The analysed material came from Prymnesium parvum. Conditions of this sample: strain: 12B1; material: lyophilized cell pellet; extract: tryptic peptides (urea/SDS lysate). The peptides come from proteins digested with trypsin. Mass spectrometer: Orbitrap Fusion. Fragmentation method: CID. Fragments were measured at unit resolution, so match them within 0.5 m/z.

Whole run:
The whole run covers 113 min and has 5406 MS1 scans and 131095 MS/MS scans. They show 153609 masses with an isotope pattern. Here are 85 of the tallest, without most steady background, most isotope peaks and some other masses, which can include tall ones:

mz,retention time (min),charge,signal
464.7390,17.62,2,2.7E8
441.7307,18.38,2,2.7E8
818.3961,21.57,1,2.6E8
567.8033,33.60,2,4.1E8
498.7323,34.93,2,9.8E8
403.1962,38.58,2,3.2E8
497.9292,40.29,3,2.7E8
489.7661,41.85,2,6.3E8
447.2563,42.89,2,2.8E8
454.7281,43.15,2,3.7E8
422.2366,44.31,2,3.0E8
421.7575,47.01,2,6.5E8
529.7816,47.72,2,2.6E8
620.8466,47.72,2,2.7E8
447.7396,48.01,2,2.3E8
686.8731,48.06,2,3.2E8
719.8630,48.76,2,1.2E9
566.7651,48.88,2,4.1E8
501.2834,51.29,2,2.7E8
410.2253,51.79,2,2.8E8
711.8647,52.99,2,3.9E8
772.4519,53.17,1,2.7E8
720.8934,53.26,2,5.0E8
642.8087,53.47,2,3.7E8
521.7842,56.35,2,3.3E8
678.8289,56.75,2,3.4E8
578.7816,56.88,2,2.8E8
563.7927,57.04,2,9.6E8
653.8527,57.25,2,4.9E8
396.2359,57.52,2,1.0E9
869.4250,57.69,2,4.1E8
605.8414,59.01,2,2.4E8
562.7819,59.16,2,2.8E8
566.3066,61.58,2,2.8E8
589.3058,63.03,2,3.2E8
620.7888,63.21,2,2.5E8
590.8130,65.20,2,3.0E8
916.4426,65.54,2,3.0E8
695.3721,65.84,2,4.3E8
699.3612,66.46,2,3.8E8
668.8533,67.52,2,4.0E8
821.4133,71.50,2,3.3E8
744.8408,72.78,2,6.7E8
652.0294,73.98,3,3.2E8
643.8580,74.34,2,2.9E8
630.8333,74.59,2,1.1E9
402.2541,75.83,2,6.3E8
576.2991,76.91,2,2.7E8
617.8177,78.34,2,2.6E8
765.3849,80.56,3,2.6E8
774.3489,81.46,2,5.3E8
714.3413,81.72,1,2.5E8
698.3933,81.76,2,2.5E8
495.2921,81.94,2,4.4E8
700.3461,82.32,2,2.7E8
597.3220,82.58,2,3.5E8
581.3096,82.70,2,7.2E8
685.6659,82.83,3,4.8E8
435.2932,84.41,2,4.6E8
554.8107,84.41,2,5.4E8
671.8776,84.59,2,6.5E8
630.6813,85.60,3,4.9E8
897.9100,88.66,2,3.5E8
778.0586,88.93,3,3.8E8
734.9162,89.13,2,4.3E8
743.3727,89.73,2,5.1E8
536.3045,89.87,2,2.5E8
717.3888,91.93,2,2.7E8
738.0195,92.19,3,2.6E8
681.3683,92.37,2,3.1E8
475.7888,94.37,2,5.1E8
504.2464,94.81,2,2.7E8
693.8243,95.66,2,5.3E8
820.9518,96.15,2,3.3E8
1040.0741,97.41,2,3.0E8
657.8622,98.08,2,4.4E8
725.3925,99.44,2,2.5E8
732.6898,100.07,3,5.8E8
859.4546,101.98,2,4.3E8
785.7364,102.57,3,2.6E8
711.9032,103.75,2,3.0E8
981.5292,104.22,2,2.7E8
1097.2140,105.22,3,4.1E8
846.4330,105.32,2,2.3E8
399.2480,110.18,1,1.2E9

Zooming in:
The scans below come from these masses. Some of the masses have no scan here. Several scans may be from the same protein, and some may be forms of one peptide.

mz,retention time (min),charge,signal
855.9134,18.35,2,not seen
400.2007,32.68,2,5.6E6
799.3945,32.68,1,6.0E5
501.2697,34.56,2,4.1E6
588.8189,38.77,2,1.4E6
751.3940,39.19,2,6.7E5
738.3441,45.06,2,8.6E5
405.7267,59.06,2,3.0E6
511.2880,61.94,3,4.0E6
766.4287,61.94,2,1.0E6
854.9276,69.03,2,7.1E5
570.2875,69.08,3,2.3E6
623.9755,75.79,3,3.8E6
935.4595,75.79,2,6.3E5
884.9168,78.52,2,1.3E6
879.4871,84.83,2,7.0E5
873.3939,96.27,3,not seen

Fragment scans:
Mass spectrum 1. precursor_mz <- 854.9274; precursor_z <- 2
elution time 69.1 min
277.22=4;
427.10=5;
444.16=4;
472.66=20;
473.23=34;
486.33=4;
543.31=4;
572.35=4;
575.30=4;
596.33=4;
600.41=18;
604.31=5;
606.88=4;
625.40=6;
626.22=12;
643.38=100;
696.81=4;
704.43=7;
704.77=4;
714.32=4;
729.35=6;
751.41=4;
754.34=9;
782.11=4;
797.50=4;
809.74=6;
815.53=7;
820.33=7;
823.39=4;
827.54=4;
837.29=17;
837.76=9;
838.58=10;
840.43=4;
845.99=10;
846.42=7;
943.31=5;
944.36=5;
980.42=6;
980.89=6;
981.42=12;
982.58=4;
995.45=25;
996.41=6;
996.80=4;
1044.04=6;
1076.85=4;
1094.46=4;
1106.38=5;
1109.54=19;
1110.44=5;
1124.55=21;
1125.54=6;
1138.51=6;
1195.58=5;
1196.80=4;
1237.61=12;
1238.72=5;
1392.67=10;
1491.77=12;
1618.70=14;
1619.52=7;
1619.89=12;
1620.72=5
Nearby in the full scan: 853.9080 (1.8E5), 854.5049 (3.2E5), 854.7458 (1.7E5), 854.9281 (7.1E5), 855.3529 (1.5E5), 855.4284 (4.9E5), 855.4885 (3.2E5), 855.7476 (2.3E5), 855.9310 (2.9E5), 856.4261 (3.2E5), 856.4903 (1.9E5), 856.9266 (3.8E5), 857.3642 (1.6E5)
Marked peaks:
y_5: 543.31
y_6 +G: 600.41
y_7 +E: 729.35
y_9 +HE: 995.45
y_10 +E: 1124.55
y_11 +L: 1237.61
y_13++ +GL: 704.43
y_14++ +V: 754.34
b_7: 714.32
b_9 +HE: 980.42
b_10 +E: 1109.54
b_13 +GPE: 1392.67
b_14 +V: 1491.77
y_8-H2O: 840.43
prec-H2O++: 845.99
y_9 iso1: 996.41
b_10 iso1: 1110.44
y_10 iso1: 1125.54
y_11 iso1: 1238.72
Candidate peptides: {"AMVGLLEHEEGPEVAK": 0.99}
From: pyridoxal 5'-phosphate synthase (glutamine hydrolyzing) (AB1Y20_006409, A0AB34J3V0)

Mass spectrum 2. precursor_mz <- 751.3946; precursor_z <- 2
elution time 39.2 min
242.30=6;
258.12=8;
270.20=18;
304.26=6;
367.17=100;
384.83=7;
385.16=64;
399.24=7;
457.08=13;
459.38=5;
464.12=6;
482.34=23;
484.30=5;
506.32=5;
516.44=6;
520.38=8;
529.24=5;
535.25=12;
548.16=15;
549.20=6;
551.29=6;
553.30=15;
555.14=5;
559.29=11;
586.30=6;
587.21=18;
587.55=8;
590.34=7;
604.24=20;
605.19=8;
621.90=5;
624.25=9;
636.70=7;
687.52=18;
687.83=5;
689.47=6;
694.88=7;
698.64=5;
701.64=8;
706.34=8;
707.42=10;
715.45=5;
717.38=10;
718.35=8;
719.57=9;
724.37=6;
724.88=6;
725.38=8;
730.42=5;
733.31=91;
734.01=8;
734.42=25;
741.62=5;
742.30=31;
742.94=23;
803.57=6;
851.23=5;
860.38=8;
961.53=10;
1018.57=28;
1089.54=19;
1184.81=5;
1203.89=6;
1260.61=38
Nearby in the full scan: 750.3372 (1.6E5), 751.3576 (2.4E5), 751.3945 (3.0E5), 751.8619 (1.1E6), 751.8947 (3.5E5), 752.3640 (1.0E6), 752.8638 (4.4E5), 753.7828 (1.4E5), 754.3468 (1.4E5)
Marked peaks:
y_4: 459.38
y_5 +M: 590.34
y_6 +V: 689.47
y_7 +N: 803.57
y_8 +G: 860.38
y_9 +T: 961.53
y_10 +G: 1018.57
y_11 +A: 1089.54
y_13 +GN: 1260.61
y_14++ +K: 694.88
b_2 +LK: 242.30
b_5 +GNA: 484.30
b_7-H2O: 624.25
a_4: 385.16
prec-H2O++: 742.30
Candidate peptides: {"LKGNAGTGNVMNAVR": 0.99}
From: pyridoxal 5'-phosphate synthase (glutamine hydrolyzing) (AB1Y20_006409, A0AB34J3V0)

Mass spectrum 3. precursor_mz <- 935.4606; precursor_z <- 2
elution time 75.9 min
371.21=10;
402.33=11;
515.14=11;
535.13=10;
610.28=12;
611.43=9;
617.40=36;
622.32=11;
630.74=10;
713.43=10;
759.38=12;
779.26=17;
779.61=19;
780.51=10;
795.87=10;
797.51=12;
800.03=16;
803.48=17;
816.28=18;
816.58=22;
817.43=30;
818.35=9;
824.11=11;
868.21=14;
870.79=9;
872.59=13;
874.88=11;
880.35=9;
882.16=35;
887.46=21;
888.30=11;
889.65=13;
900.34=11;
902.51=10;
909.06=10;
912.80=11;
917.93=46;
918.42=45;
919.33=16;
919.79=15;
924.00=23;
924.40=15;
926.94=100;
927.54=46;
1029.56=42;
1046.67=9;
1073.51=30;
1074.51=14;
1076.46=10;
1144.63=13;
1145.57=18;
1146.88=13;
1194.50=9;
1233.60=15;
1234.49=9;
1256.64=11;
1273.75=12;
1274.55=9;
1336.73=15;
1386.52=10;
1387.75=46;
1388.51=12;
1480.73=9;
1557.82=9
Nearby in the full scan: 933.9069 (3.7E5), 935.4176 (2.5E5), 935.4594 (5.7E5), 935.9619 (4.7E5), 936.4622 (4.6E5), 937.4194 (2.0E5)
Marked peaks:
y_5: 535.13
y_6 +S: 622.32
y_7 +H: 759.38
y_8 +G: 816.58
y_9 +A: 887.46
y_10 +W: 1073.51
y_11 +A: 1144.63
y_13 +NQ: 1386.52
b_8: 797.51
b_8-H2O or y_15++: 779.26
prec-H2O++: 926.94
y_9 iso1: 888.30
y_10 iso1: 1074.51
Candidate peptides: {"EAIAVNQAWAGHSGSPFK": 0.99}
From: Alpha-galactosidase (AB1Y20_018507, A0AB34JQ36)

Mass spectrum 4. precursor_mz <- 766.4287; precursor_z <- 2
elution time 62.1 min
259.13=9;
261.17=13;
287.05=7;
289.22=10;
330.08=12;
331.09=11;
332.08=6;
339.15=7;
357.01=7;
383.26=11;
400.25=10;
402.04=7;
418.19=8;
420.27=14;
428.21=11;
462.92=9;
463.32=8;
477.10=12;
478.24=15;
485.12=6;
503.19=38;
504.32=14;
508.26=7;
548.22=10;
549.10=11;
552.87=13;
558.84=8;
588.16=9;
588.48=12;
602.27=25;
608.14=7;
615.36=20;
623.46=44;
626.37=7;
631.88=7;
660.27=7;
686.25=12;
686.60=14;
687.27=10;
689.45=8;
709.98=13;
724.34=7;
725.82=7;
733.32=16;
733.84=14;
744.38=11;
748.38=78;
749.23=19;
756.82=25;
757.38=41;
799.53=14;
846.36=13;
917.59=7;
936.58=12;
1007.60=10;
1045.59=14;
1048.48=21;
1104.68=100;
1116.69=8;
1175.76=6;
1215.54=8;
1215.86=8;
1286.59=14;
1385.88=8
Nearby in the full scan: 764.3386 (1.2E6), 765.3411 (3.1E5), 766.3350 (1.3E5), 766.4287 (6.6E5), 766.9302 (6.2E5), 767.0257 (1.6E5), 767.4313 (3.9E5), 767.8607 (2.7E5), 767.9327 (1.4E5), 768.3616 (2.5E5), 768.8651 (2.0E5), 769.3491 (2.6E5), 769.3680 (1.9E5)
Marked peaks:
y_7: 615.36
y_8 +A: 686.60
y_9 +L: 799.53
y_10 +H: 936.58
y_11 +A: 1007.60
y_12 +P: 1104.68
y_12++: 552.87
y_13 +A: 1175.76
y_13++: 588.48
y_16++ +GAD: 709.98
b_4: 357.01
b_5 +A: 428.21
b_8 +PAH: 733.32
b_9 +L: 846.36
b_10 +A: 917.59
b_12 +GA: 1045.59
b_13 +A: 1116.69
b_13++: 558.84
b_14 +V: 1215.86
b_15 +A: 1286.59
b_16 +V: 1385.88
b_4-H2O: 339.15
b_6-NH3: 508.26
a_5 or y_9++: 400.25
prec-H2O++: 757.38
Candidate peptides: {"LGADAPAHLAGAAVAVK": 0.99}
From: pyridoxal 5'-phosphate synthase (glutamine hydrolyzing) (AB1Y20_006409, A0AB34J3V0)

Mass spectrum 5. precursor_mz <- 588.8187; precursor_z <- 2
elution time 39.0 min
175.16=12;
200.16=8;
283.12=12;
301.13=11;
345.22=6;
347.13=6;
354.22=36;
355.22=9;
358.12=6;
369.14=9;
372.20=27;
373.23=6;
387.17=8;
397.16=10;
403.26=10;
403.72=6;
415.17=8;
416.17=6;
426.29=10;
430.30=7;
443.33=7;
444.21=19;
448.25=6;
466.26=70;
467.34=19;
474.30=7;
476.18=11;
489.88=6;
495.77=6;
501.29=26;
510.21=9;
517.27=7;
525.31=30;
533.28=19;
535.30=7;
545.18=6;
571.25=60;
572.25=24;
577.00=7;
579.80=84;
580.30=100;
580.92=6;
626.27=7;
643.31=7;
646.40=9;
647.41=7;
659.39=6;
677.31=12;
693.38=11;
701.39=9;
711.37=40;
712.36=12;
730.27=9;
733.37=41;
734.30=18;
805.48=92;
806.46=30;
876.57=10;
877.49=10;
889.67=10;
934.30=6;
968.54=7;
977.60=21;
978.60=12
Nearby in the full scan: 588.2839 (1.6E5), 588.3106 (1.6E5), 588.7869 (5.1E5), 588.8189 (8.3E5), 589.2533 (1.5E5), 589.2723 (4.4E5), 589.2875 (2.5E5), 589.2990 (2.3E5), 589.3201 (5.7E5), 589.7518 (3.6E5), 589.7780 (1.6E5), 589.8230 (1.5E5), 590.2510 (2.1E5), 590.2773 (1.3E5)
Marked peaks:
y_1 +R: 175.16
y_3 +PP: 369.14
y_4 +P: 466.26
y_7 +PLE: 805.48
y_7++: 403.26
y_8 +A: 876.57
y_9 +T: 977.60
b_2 +AQ: 200.16
b_3 +T: 301.13
b_4 +A: 372.20
b_7 +PLE: 711.37
y_4-H2O: 448.25
b_3-H2O: 283.12
b_4-H2O: 354.22
b_7-H2O: 693.38
a_9: 877.49
prec-H2O++: 580.30
b_4 iso1: 373.23
y_4 iso1: 467.34
b_7 iso1: 712.36
y_7 iso1: 806.46
y_9 iso1: 978.60
Candidate peptides: {"AQTAPLEPPPR": 0.98}
From: pyridoxal 5'-phosphate synthase (glutamine hydrolyzing) (AB1Y20_006409, A0AB34J3V0)

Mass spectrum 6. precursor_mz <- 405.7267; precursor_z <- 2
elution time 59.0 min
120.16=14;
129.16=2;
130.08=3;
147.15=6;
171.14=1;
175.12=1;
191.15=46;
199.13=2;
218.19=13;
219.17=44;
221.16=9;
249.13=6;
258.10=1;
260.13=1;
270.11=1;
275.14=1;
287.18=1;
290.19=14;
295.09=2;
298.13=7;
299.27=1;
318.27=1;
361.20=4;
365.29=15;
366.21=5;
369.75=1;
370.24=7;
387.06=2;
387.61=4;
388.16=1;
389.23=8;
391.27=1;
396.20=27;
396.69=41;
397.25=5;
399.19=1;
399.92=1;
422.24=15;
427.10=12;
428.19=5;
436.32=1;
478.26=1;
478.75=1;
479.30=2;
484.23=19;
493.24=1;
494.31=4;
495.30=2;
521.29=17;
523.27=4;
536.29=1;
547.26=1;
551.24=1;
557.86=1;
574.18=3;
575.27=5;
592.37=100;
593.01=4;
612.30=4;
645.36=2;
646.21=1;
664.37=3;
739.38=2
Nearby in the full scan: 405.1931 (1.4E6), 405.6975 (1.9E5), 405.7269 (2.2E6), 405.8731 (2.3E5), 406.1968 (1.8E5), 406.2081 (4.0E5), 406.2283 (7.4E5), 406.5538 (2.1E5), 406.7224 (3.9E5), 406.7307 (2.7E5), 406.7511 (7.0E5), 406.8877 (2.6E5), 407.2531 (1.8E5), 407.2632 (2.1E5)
Marked peaks:
y_1 +K: 147.15
y_3 +FQ: 422.24
y_4 +V: 521.29
y_5 +A: 592.37
y_6++ +F: 370.24
b_2 +AF: 219.17
b_3 +A: 290.19
b_4 +V: 389.23
b_6 +FQ: 664.37
y_1-NH3: 130.08
y_5-NH3: 575.27
a_2: 191.15
a_4: 361.20
prec-H2O++: 396.69
imm F: 120.16
Candidate peptides: {"AFAVFQK": 0.99}
From: pyridoxal 5'-phosphate synthase (glutamine hydrolyzing) (AB1Y20_006409, A0AB34J3V0)

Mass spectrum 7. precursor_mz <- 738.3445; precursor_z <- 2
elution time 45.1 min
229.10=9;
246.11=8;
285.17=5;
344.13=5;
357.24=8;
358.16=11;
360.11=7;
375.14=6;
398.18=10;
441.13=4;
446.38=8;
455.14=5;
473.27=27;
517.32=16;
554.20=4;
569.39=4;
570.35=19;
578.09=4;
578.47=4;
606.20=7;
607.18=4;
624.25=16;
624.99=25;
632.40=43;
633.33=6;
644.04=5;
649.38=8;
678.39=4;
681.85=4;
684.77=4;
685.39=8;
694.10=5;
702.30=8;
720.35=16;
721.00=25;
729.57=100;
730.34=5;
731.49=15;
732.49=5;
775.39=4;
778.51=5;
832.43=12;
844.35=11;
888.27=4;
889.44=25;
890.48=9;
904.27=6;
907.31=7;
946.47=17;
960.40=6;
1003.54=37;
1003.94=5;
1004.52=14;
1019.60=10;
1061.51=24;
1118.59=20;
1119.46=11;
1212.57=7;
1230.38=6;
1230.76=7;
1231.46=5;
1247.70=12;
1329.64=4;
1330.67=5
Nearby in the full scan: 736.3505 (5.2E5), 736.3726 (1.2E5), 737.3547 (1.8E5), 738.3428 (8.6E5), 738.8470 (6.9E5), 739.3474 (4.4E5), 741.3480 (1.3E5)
Marked peaks:
y_2 +VK: 246.11
y_3 +E: 375.14
y_4 +A: 446.38
y_5 +A: 517.32
y_6 +D: 632.40
y_7 +V: 731.49
y_8 +T: 832.43
y_9 +G: 889.44
y_10 +G: 946.47
y_11 +G: 1003.54
y_12 +D: 1118.59
y_13 +E: 1247.70
y_13++: 624.25
y_14++ +D: 681.85
b_2 +ID: 229.10
b_3 +E: 358.16
b_4 +D: 473.27
b_9: 844.35
b_14: 1329.64
b_4-H2O: 455.14
b_13-H2O: 1212.57
y_3-H2O or y_7-H2O++: 357.24
prec-H2O++: 729.57
y_6 iso1: 633.33
y_7 iso1: 732.49
y_9 iso1: 890.48
y_12 iso1: 1119.46
Candidate peptides: {"IDEDGGGTVDAAEVK": 0.99}
From: EF-hand domain-containing protein (AB1Y20_008831, A0AB34IRL5)

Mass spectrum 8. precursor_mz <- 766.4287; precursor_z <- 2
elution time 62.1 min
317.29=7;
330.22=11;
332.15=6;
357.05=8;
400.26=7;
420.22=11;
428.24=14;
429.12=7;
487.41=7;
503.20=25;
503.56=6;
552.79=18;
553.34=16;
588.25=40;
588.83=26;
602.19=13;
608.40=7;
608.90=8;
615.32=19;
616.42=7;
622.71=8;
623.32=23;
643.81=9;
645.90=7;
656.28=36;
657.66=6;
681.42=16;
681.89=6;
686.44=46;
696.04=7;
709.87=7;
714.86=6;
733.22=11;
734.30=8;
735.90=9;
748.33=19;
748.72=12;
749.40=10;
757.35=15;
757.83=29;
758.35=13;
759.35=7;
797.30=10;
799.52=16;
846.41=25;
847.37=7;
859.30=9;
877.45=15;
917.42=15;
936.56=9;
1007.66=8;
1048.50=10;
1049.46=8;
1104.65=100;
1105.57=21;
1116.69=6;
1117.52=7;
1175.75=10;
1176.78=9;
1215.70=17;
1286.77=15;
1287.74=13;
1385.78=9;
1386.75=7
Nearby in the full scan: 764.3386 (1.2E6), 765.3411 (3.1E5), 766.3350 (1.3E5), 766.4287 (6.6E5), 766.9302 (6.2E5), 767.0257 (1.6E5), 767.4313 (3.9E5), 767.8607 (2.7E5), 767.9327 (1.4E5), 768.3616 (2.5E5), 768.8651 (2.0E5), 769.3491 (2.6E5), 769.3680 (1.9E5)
Same precursor as scan 4 and at about the same time. Recurring here: that scan's y_9, y_10, y_11, y_12, y_12++, y_13, y_13++ and y_16++.
Marked peaks:
y_3 +AVK: 317.29
y_5 +AV: 487.41
y_7 +GA: 615.32
y_8 +A: 686.44
y_9 +L: 799.52
y_10 +H: 936.56
y_11 +A: 1007.66
y_12 +P: 1104.65
y_12++: 552.79
y_13 +A: 1175.75
y_13++: 588.25
y_14++ +D: 645.90
y_15++ +A: 681.42
y_16++ +G: 709.87
b_4: 357.05
b_5 +A: 428.24
b_9: 846.41
b_10 +A: 917.42
b_13 +GAA: 1116.69
b_14 +V: 1215.70
b_14++: 608.40
b_15 +A: 1286.77
b_15++: 643.81
b_16 +V: 1385.78
prec-H2O++: 757.35
y_7 iso1: 616.42
b_9 iso1: 847.37
y_12 iso1: 1105.57
y_13 iso1: 1176.78
b_15 iso1: 1287.74
b_16 iso1: 1386.75
Candidate peptides: {"LGADAPAHLAGAAVAVK": 0.99}
From: pyridoxal 5'-phosphate synthase (glutamine hydrolyzing) (AB1Y20_006409, A0AB34J3V0)

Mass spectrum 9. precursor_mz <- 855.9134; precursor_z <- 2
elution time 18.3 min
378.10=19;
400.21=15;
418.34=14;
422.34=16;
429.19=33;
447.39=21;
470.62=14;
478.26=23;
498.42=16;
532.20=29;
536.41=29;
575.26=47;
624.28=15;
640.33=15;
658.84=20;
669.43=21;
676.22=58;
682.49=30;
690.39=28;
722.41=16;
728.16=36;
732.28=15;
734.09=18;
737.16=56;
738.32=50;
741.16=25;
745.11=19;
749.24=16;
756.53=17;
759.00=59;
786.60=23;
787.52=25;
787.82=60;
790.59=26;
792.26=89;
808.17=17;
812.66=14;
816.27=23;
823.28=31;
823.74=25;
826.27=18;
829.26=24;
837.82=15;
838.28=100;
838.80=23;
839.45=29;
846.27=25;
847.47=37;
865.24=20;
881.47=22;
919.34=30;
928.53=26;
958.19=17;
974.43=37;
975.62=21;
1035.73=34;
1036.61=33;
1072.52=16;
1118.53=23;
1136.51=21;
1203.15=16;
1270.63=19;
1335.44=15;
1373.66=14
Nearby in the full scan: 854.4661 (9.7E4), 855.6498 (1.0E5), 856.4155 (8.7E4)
Marked peaks:
y_4: 478.26
y_5 +P: 575.26
y_6 +T: 676.22
y_8 +GL: 846.27
y_9 +K: 974.43
y_15++: 759.00
y_16++ +G: 787.82
b_8: 737.16
b_9 +K: 865.24
b_12 +GLT: 1136.51
b_15++ +PTE: 732.28
a_5: 378.10
y_9 iso1: 975.62
Candidate peptides: {"HGPGGESDKGLTPTETK": 0.99}
From: Alpha-galactosidase (AB1Y20_018507, A0AB34JQ36)

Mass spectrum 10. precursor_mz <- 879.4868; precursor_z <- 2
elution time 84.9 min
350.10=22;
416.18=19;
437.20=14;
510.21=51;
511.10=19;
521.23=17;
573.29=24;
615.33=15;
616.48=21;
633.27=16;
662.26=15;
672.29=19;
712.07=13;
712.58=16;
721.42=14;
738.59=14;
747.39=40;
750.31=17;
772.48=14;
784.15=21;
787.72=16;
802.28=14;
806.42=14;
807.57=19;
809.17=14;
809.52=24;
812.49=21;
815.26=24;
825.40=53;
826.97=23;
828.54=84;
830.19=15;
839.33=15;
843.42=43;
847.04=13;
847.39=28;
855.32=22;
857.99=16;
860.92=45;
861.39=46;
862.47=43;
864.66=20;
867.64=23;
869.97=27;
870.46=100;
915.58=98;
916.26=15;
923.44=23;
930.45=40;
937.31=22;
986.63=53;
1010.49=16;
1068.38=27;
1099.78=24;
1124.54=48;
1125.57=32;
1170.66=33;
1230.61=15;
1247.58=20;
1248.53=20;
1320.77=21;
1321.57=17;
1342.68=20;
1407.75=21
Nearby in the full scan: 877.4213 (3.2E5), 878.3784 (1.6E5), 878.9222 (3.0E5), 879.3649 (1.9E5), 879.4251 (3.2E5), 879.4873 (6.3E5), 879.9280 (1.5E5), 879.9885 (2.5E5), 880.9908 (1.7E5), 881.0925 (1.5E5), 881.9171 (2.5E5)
Marked peaks:
y_5: 573.29
y_8 +PTG: 828.54
y_9 +S: 915.58
y_10 +A: 986.63
y_11 +L: 1099.78
y_12 +A: 1170.66
b_8: 772.48
b_9 +A: 843.42
b_10 +S: 930.45
b_9-H2O: 825.40
b_11-NH3: 1010.49
prec-H2O++: 870.46
Candidate peptides: {"AQSSTIALASPTGVSVLR": 0.90}
From: WD repeat and coiled-coil-containing protein (AB1Y20_015330, A0AB34JXE5)

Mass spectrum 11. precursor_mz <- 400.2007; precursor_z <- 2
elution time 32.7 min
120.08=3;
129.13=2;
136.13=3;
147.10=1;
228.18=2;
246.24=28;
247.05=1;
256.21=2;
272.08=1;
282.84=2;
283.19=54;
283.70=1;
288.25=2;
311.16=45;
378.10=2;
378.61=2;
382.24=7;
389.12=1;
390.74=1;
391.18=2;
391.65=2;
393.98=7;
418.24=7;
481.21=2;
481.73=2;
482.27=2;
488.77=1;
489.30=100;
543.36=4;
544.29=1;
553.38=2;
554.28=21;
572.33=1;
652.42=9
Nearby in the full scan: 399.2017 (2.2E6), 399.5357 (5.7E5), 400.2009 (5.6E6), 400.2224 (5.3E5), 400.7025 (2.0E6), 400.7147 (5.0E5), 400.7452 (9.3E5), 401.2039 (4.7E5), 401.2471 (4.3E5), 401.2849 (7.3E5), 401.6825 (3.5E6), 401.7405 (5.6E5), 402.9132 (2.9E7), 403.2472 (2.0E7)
Marked peaks:
y_2 +VK: 246.24
y_4 +GD: 418.24
y_5 +A: 489.30
y_6 +Y: 652.42
b_2 +FY: 311.16
b_3 +A: 382.24
b_5 +GD: 554.28
y_2-H2O: 228.18
a_2: 283.19
prec-H2O++: 391.18
imm Y: 136.13
Candidate peptides: {"FYAGDVK": 0.99}
From: Alpha-galactosidase (AB1Y20_018507, A0AB34JQ36)

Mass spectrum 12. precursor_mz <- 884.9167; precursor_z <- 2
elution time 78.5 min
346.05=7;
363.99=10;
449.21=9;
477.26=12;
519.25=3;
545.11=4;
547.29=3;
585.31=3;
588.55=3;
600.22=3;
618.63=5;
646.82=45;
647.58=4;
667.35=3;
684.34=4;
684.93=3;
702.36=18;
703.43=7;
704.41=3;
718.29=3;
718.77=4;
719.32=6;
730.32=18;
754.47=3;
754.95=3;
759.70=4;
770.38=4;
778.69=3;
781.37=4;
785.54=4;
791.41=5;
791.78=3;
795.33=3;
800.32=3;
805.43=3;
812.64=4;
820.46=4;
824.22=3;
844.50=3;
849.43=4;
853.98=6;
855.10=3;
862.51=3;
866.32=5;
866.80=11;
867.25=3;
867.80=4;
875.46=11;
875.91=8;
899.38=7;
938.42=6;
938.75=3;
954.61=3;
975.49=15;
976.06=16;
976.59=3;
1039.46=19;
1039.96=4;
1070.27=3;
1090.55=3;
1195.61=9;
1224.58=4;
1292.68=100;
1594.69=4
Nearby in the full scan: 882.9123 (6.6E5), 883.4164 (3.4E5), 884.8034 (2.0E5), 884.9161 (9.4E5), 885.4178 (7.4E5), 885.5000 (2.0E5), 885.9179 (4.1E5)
Marked peaks:
y_7: 938.42
y_8 +T: 1039.46
y_10 +GV: 1195.61
y_11 +P: 1292.68
y_11++: 646.82
b_3 +FSE: 363.99
b_4 +I: 477.26
b_7 +PGV: 730.32
b_14: 1594.69
b_3-H2O: 346.05
a_4: 449.21
a_7: 702.36
prec-H2O++: 875.91
Candidate peptides: {"FSEIPGVTC[+57.0215]TTC[+57.0215]QIR": 0.99}
From: Alpha-galactosidase (AB1Y20_018507, A0AB34JQ36)

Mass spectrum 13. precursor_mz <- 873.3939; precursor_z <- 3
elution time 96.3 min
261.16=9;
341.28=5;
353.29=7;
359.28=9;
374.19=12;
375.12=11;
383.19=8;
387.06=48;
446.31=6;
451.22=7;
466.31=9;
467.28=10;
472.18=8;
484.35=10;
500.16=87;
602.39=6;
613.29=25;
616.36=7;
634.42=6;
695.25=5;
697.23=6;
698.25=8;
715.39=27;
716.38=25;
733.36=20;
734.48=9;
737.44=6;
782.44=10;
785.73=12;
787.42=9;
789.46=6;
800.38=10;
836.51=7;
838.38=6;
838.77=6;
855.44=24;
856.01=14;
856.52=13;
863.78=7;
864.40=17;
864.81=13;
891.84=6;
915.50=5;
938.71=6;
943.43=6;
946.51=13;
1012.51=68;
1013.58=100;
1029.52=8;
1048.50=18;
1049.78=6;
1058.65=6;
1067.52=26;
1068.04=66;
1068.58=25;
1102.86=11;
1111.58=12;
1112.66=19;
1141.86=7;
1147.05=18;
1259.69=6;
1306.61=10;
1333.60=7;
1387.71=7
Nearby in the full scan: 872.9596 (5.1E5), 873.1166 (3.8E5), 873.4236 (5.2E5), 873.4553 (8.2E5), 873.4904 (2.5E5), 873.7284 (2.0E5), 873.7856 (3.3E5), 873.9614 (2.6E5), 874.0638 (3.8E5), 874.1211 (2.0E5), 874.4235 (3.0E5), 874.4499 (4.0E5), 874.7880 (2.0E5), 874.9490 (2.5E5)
Marked peaks:
y_6++: 353.29
y_9 +PDM: 1048.50
y_17++: 1013.58
b_9++: 467.28
b_14++: 785.73
b_9-H2O: 915.50
Candidate peptides: {"YATSGLSRPGC[+57.0215]WAYPDMLEVGC[+57.0215]K": 0.60}
From: Alpha-galactosidase (AB1Y20_018507, A0AB34JQ36), if the peptide is right

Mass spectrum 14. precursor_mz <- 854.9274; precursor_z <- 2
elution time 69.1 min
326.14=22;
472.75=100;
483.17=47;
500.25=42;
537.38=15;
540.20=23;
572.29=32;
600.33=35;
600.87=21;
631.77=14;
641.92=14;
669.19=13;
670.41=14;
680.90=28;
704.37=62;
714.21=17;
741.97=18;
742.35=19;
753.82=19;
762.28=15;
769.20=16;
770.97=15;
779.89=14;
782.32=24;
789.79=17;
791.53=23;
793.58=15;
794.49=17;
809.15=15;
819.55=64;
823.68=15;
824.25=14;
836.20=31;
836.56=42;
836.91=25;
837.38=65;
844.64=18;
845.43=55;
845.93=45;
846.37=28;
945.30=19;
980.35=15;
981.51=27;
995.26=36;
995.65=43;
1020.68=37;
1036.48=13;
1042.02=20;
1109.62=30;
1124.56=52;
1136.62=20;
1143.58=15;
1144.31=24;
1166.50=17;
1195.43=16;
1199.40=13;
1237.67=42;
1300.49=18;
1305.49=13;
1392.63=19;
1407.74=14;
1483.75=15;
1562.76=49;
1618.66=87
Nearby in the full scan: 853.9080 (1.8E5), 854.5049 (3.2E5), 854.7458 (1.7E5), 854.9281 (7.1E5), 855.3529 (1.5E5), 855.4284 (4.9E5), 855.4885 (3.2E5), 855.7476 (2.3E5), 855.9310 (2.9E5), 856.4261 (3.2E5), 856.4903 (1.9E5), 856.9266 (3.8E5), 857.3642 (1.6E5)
Same precursor as scan 1 and at about the same time. Recurring here: scan 1's b_10, b_13, y_6, y_9, y_10, y_11 and y_13++.
Marked peaks:
y_6: 600.33
y_9 +HEE: 995.65
y_10 +E: 1124.56
y_11 +L: 1237.67
y_13 +GL: 1407.74
y_13++: 704.37
y_15++ +MV: 819.55
b_10: 1109.62
b_11 +G: 1166.50
b_13 +PE: 1392.63
b_15 +VA: 1562.76
prec-H2O++: 845.93
Candidate peptides: {"AMVGLLEHEEGPEVAK": 0.99}
From: pyridoxal 5'-phosphate synthase (glutamine hydrolyzing) (AB1Y20_006409, A0AB34J3V0)

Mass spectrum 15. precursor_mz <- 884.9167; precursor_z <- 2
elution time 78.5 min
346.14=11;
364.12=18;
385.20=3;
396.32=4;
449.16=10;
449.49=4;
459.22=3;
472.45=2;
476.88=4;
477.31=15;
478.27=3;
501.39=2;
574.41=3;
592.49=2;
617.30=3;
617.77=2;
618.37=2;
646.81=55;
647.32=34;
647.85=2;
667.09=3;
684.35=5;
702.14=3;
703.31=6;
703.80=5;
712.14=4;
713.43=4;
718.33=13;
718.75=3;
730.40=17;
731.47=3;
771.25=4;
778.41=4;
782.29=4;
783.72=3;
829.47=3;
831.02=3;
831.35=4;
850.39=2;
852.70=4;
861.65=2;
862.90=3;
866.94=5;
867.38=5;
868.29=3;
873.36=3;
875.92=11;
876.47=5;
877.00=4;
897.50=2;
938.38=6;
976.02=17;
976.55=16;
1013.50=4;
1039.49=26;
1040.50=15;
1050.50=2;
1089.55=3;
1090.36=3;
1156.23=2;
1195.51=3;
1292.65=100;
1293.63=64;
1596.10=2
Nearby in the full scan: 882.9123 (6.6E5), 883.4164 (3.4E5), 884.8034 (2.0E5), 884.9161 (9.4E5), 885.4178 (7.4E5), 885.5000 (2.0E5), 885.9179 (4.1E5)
The same precursor as scan 12 and at about the same time. The peaks in common include that scan's b_3, b_4, b_7, y_7, y_8, y_10, y_11 and y_11++.
Marked peaks:
y_6: 778.41
y_7 +C[+57.0215]: 938.38
y_8 +T: 1039.49
y_10 +GV: 1195.51
y_11 +P: 1292.65
y_11++: 646.81
b_3 +FSE: 364.12
b_4 +I: 477.31
b_5 +P: 574.41
b_7 +GV: 730.40
b_8 +T: 831.35
b_3-H2O: 346.14
b_4-H2O: 459.22
a_4: 449.16
prec-H2O++: 875.92
b_4 iso1: 478.27
b_7 iso1: 731.47
y_8 iso1: 1040.50
y_11 iso1: 1293.63
Candidate peptides: {"FSEIPGVTC[+57.0215]TTC[+57.0215]QIR": 0.90}
From: Alpha-galactosidase (AB1Y20_018507, A0AB34JQ36)

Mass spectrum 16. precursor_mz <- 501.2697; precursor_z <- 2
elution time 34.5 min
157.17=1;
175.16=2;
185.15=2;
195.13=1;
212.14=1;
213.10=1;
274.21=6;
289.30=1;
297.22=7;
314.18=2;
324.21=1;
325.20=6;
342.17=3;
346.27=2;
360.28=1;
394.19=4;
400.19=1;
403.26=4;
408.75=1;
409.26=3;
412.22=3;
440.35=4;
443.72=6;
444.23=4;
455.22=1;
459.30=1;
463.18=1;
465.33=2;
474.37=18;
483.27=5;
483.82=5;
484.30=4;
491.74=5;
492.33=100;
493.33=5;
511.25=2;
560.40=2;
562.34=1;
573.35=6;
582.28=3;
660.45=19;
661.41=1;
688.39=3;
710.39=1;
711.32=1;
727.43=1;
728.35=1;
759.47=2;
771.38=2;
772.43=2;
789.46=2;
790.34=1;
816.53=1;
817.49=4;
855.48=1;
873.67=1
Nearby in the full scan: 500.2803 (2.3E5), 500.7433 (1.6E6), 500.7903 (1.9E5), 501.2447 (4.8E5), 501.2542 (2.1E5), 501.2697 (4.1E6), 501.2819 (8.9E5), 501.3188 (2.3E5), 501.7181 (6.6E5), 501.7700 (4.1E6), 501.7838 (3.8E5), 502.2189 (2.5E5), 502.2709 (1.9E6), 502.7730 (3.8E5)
Marked peaks:
y_2 +VR: 274.21
y_3 +E: 403.26
y_4 +A: 474.37
y_5 +V: 573.35
y_6 +S: 660.45
b_4: 342.17
b_4-NH3: 325.20
b_5-NH3: 412.22
b_7-NH3: 582.28
prec-H2O++: 492.33
y_6 iso1: 661.41
Candidate peptides: {"QGGVSVAEVR": 0.99}
From: pyridoxal 5'-phosphate synthase (glutamine hydrolyzing) (AB1Y20_006409, A0AB34J3V0)

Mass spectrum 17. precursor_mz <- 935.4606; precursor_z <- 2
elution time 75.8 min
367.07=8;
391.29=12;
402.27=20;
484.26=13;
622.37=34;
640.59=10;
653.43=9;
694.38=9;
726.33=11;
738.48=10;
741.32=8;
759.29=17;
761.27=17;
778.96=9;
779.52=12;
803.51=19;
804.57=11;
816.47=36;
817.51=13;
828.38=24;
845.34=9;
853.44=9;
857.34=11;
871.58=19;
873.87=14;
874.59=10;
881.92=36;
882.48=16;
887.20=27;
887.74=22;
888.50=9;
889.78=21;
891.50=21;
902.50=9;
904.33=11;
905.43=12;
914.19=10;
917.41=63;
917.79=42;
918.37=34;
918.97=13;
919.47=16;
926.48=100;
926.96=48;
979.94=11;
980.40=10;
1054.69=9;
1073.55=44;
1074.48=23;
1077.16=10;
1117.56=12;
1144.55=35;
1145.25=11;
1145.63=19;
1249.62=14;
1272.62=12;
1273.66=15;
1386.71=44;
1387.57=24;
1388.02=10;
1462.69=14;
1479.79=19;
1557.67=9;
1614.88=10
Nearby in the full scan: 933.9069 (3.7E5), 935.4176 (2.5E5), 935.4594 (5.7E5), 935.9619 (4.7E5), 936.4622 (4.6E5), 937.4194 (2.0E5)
The same precursor as scan 3 and at about the same time. Recurring here: that scan's y_6, y_7, y_8, y_10, y_11 and y_13.
Marked peaks:
y_3 +PFK: 391.29
y_6 +SGS: 622.37
y_7 +H: 759.29
y_8 +G: 816.47
y_10 +WA: 1073.55
y_11 +A: 1144.55
y_12 +Q: 1272.62
y_13 +N: 1386.71
y_15++ +AV: 778.96
b_5: 484.26
b_7 +NQ: 726.33
b_10 +AWA: 1054.69
b_15: 1479.79
b_15-NH3: 1462.69
prec-H2O++: 926.48
y_8 iso1: 817.51
y_10 iso1: 1074.48
y_13 iso1: 1387.57
Candidate peptides: {"EAIAVNQAWAGHSGSPFK": 0.99}
From: Alpha-galactosidase (AB1Y20_018507, A0AB34JQ36)

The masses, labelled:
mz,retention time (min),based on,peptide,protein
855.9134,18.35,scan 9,HGPGGESDKGLTPTETK,Alpha-galactosidase (A0AB34JQ36)
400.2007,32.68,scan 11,FYAGDVK,Alpha-galactosidase (A0AB34JQ36)
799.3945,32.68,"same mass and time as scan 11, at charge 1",FYAGDVK,Alpha-galactosidase (A0AB34JQ36)
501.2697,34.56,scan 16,QGGVSVAEVR,pyridoxal 5'-phosphate synthase (glutamine hydrolyzing) (A0AB34J3V0)
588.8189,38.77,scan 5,AQTAPLEPPPR,pyridoxal 5'-phosphate synthase (glutamine hydrolyzing) (A0AB34J3V0)
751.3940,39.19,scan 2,LKGNAGTGNVMNAVR,pyridoxal 5'-phosphate synthase (glutamine hydrolyzing) (A0AB34J3V0)
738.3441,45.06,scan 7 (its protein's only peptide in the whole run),IDEDGGGTVDAAEVK,EF-hand domain-containing protein (A0AB34IRL5) (rests on one peptide)
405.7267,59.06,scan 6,AFAVFQK,pyridoxal 5'-phosphate synthase (glutamine hydrolyzing) (A0AB34J3V0)
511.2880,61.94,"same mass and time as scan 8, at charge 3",LGADAPAHLAGAAVAVK,pyridoxal 5'-phosphate synthase (glutamine hydrolyzing) (A0AB34J3V0)
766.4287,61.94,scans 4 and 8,LGADAPAHLAGAAVAVK,pyridoxal 5'-phosphate synthase (glutamine hydrolyzing) (A0AB34J3V0)
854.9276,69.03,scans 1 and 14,AMVGLLEHEEGPEVAK,pyridoxal 5'-phosphate synthase (glutamine hydrolyzing) (A0AB34J3V0)
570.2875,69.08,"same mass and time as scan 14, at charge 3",AMVGLLEHEEGPEVAK,pyridoxal 5'-phosphate synthase (glutamine hydrolyzing) (A0AB34J3V0)
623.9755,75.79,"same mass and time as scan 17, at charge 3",EAIAVNQAWAGHSGSPFK,Alpha-galactosidase (A0AB34JQ36)
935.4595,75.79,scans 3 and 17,EAIAVNQAWAGHSGSPFK,Alpha-galactosidase (A0AB34JQ36)
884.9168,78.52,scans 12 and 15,FSEIPGVTC[+57.0215]TTC[+57.0215]QIR,Alpha-galactosidase (A0AB34JQ36)
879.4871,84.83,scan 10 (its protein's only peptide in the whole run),AQSSTIALASPTGVSVLR,WD repeat and coiled-coil-containing protein (A0AB34JXE5) (rests on one peptide)
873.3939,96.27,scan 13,YATSGLSRPGC[+57.0215]WAYPDMLEVGC[+57.0215]K (uncertain),"Alpha-galactosidase (A0AB34JQ36), if the peptide is right"

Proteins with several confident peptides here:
- Scans 1, 2, 4, 5, 6, 8, 14 and 16: 6 peptides of pyridoxal 5'-phosphate synthase (glutamine hydrolyzing) (AB1Y20_006409, A0AB34J3V0). These scans cover residues 58-67, 200-216, 246-256, 279-285, 415-429 and 541-556 of its 572 residues.
- Scans 3, 9, 11, 12, 15 and 17: 4 peptides of Alpha-galactosidase (AB1Y20_018507, A0AB34JQ36). These scans cover residues 136-142, 253-269, 305-322 and 395-409 of its 447 residues. Scan 13 may belong here too.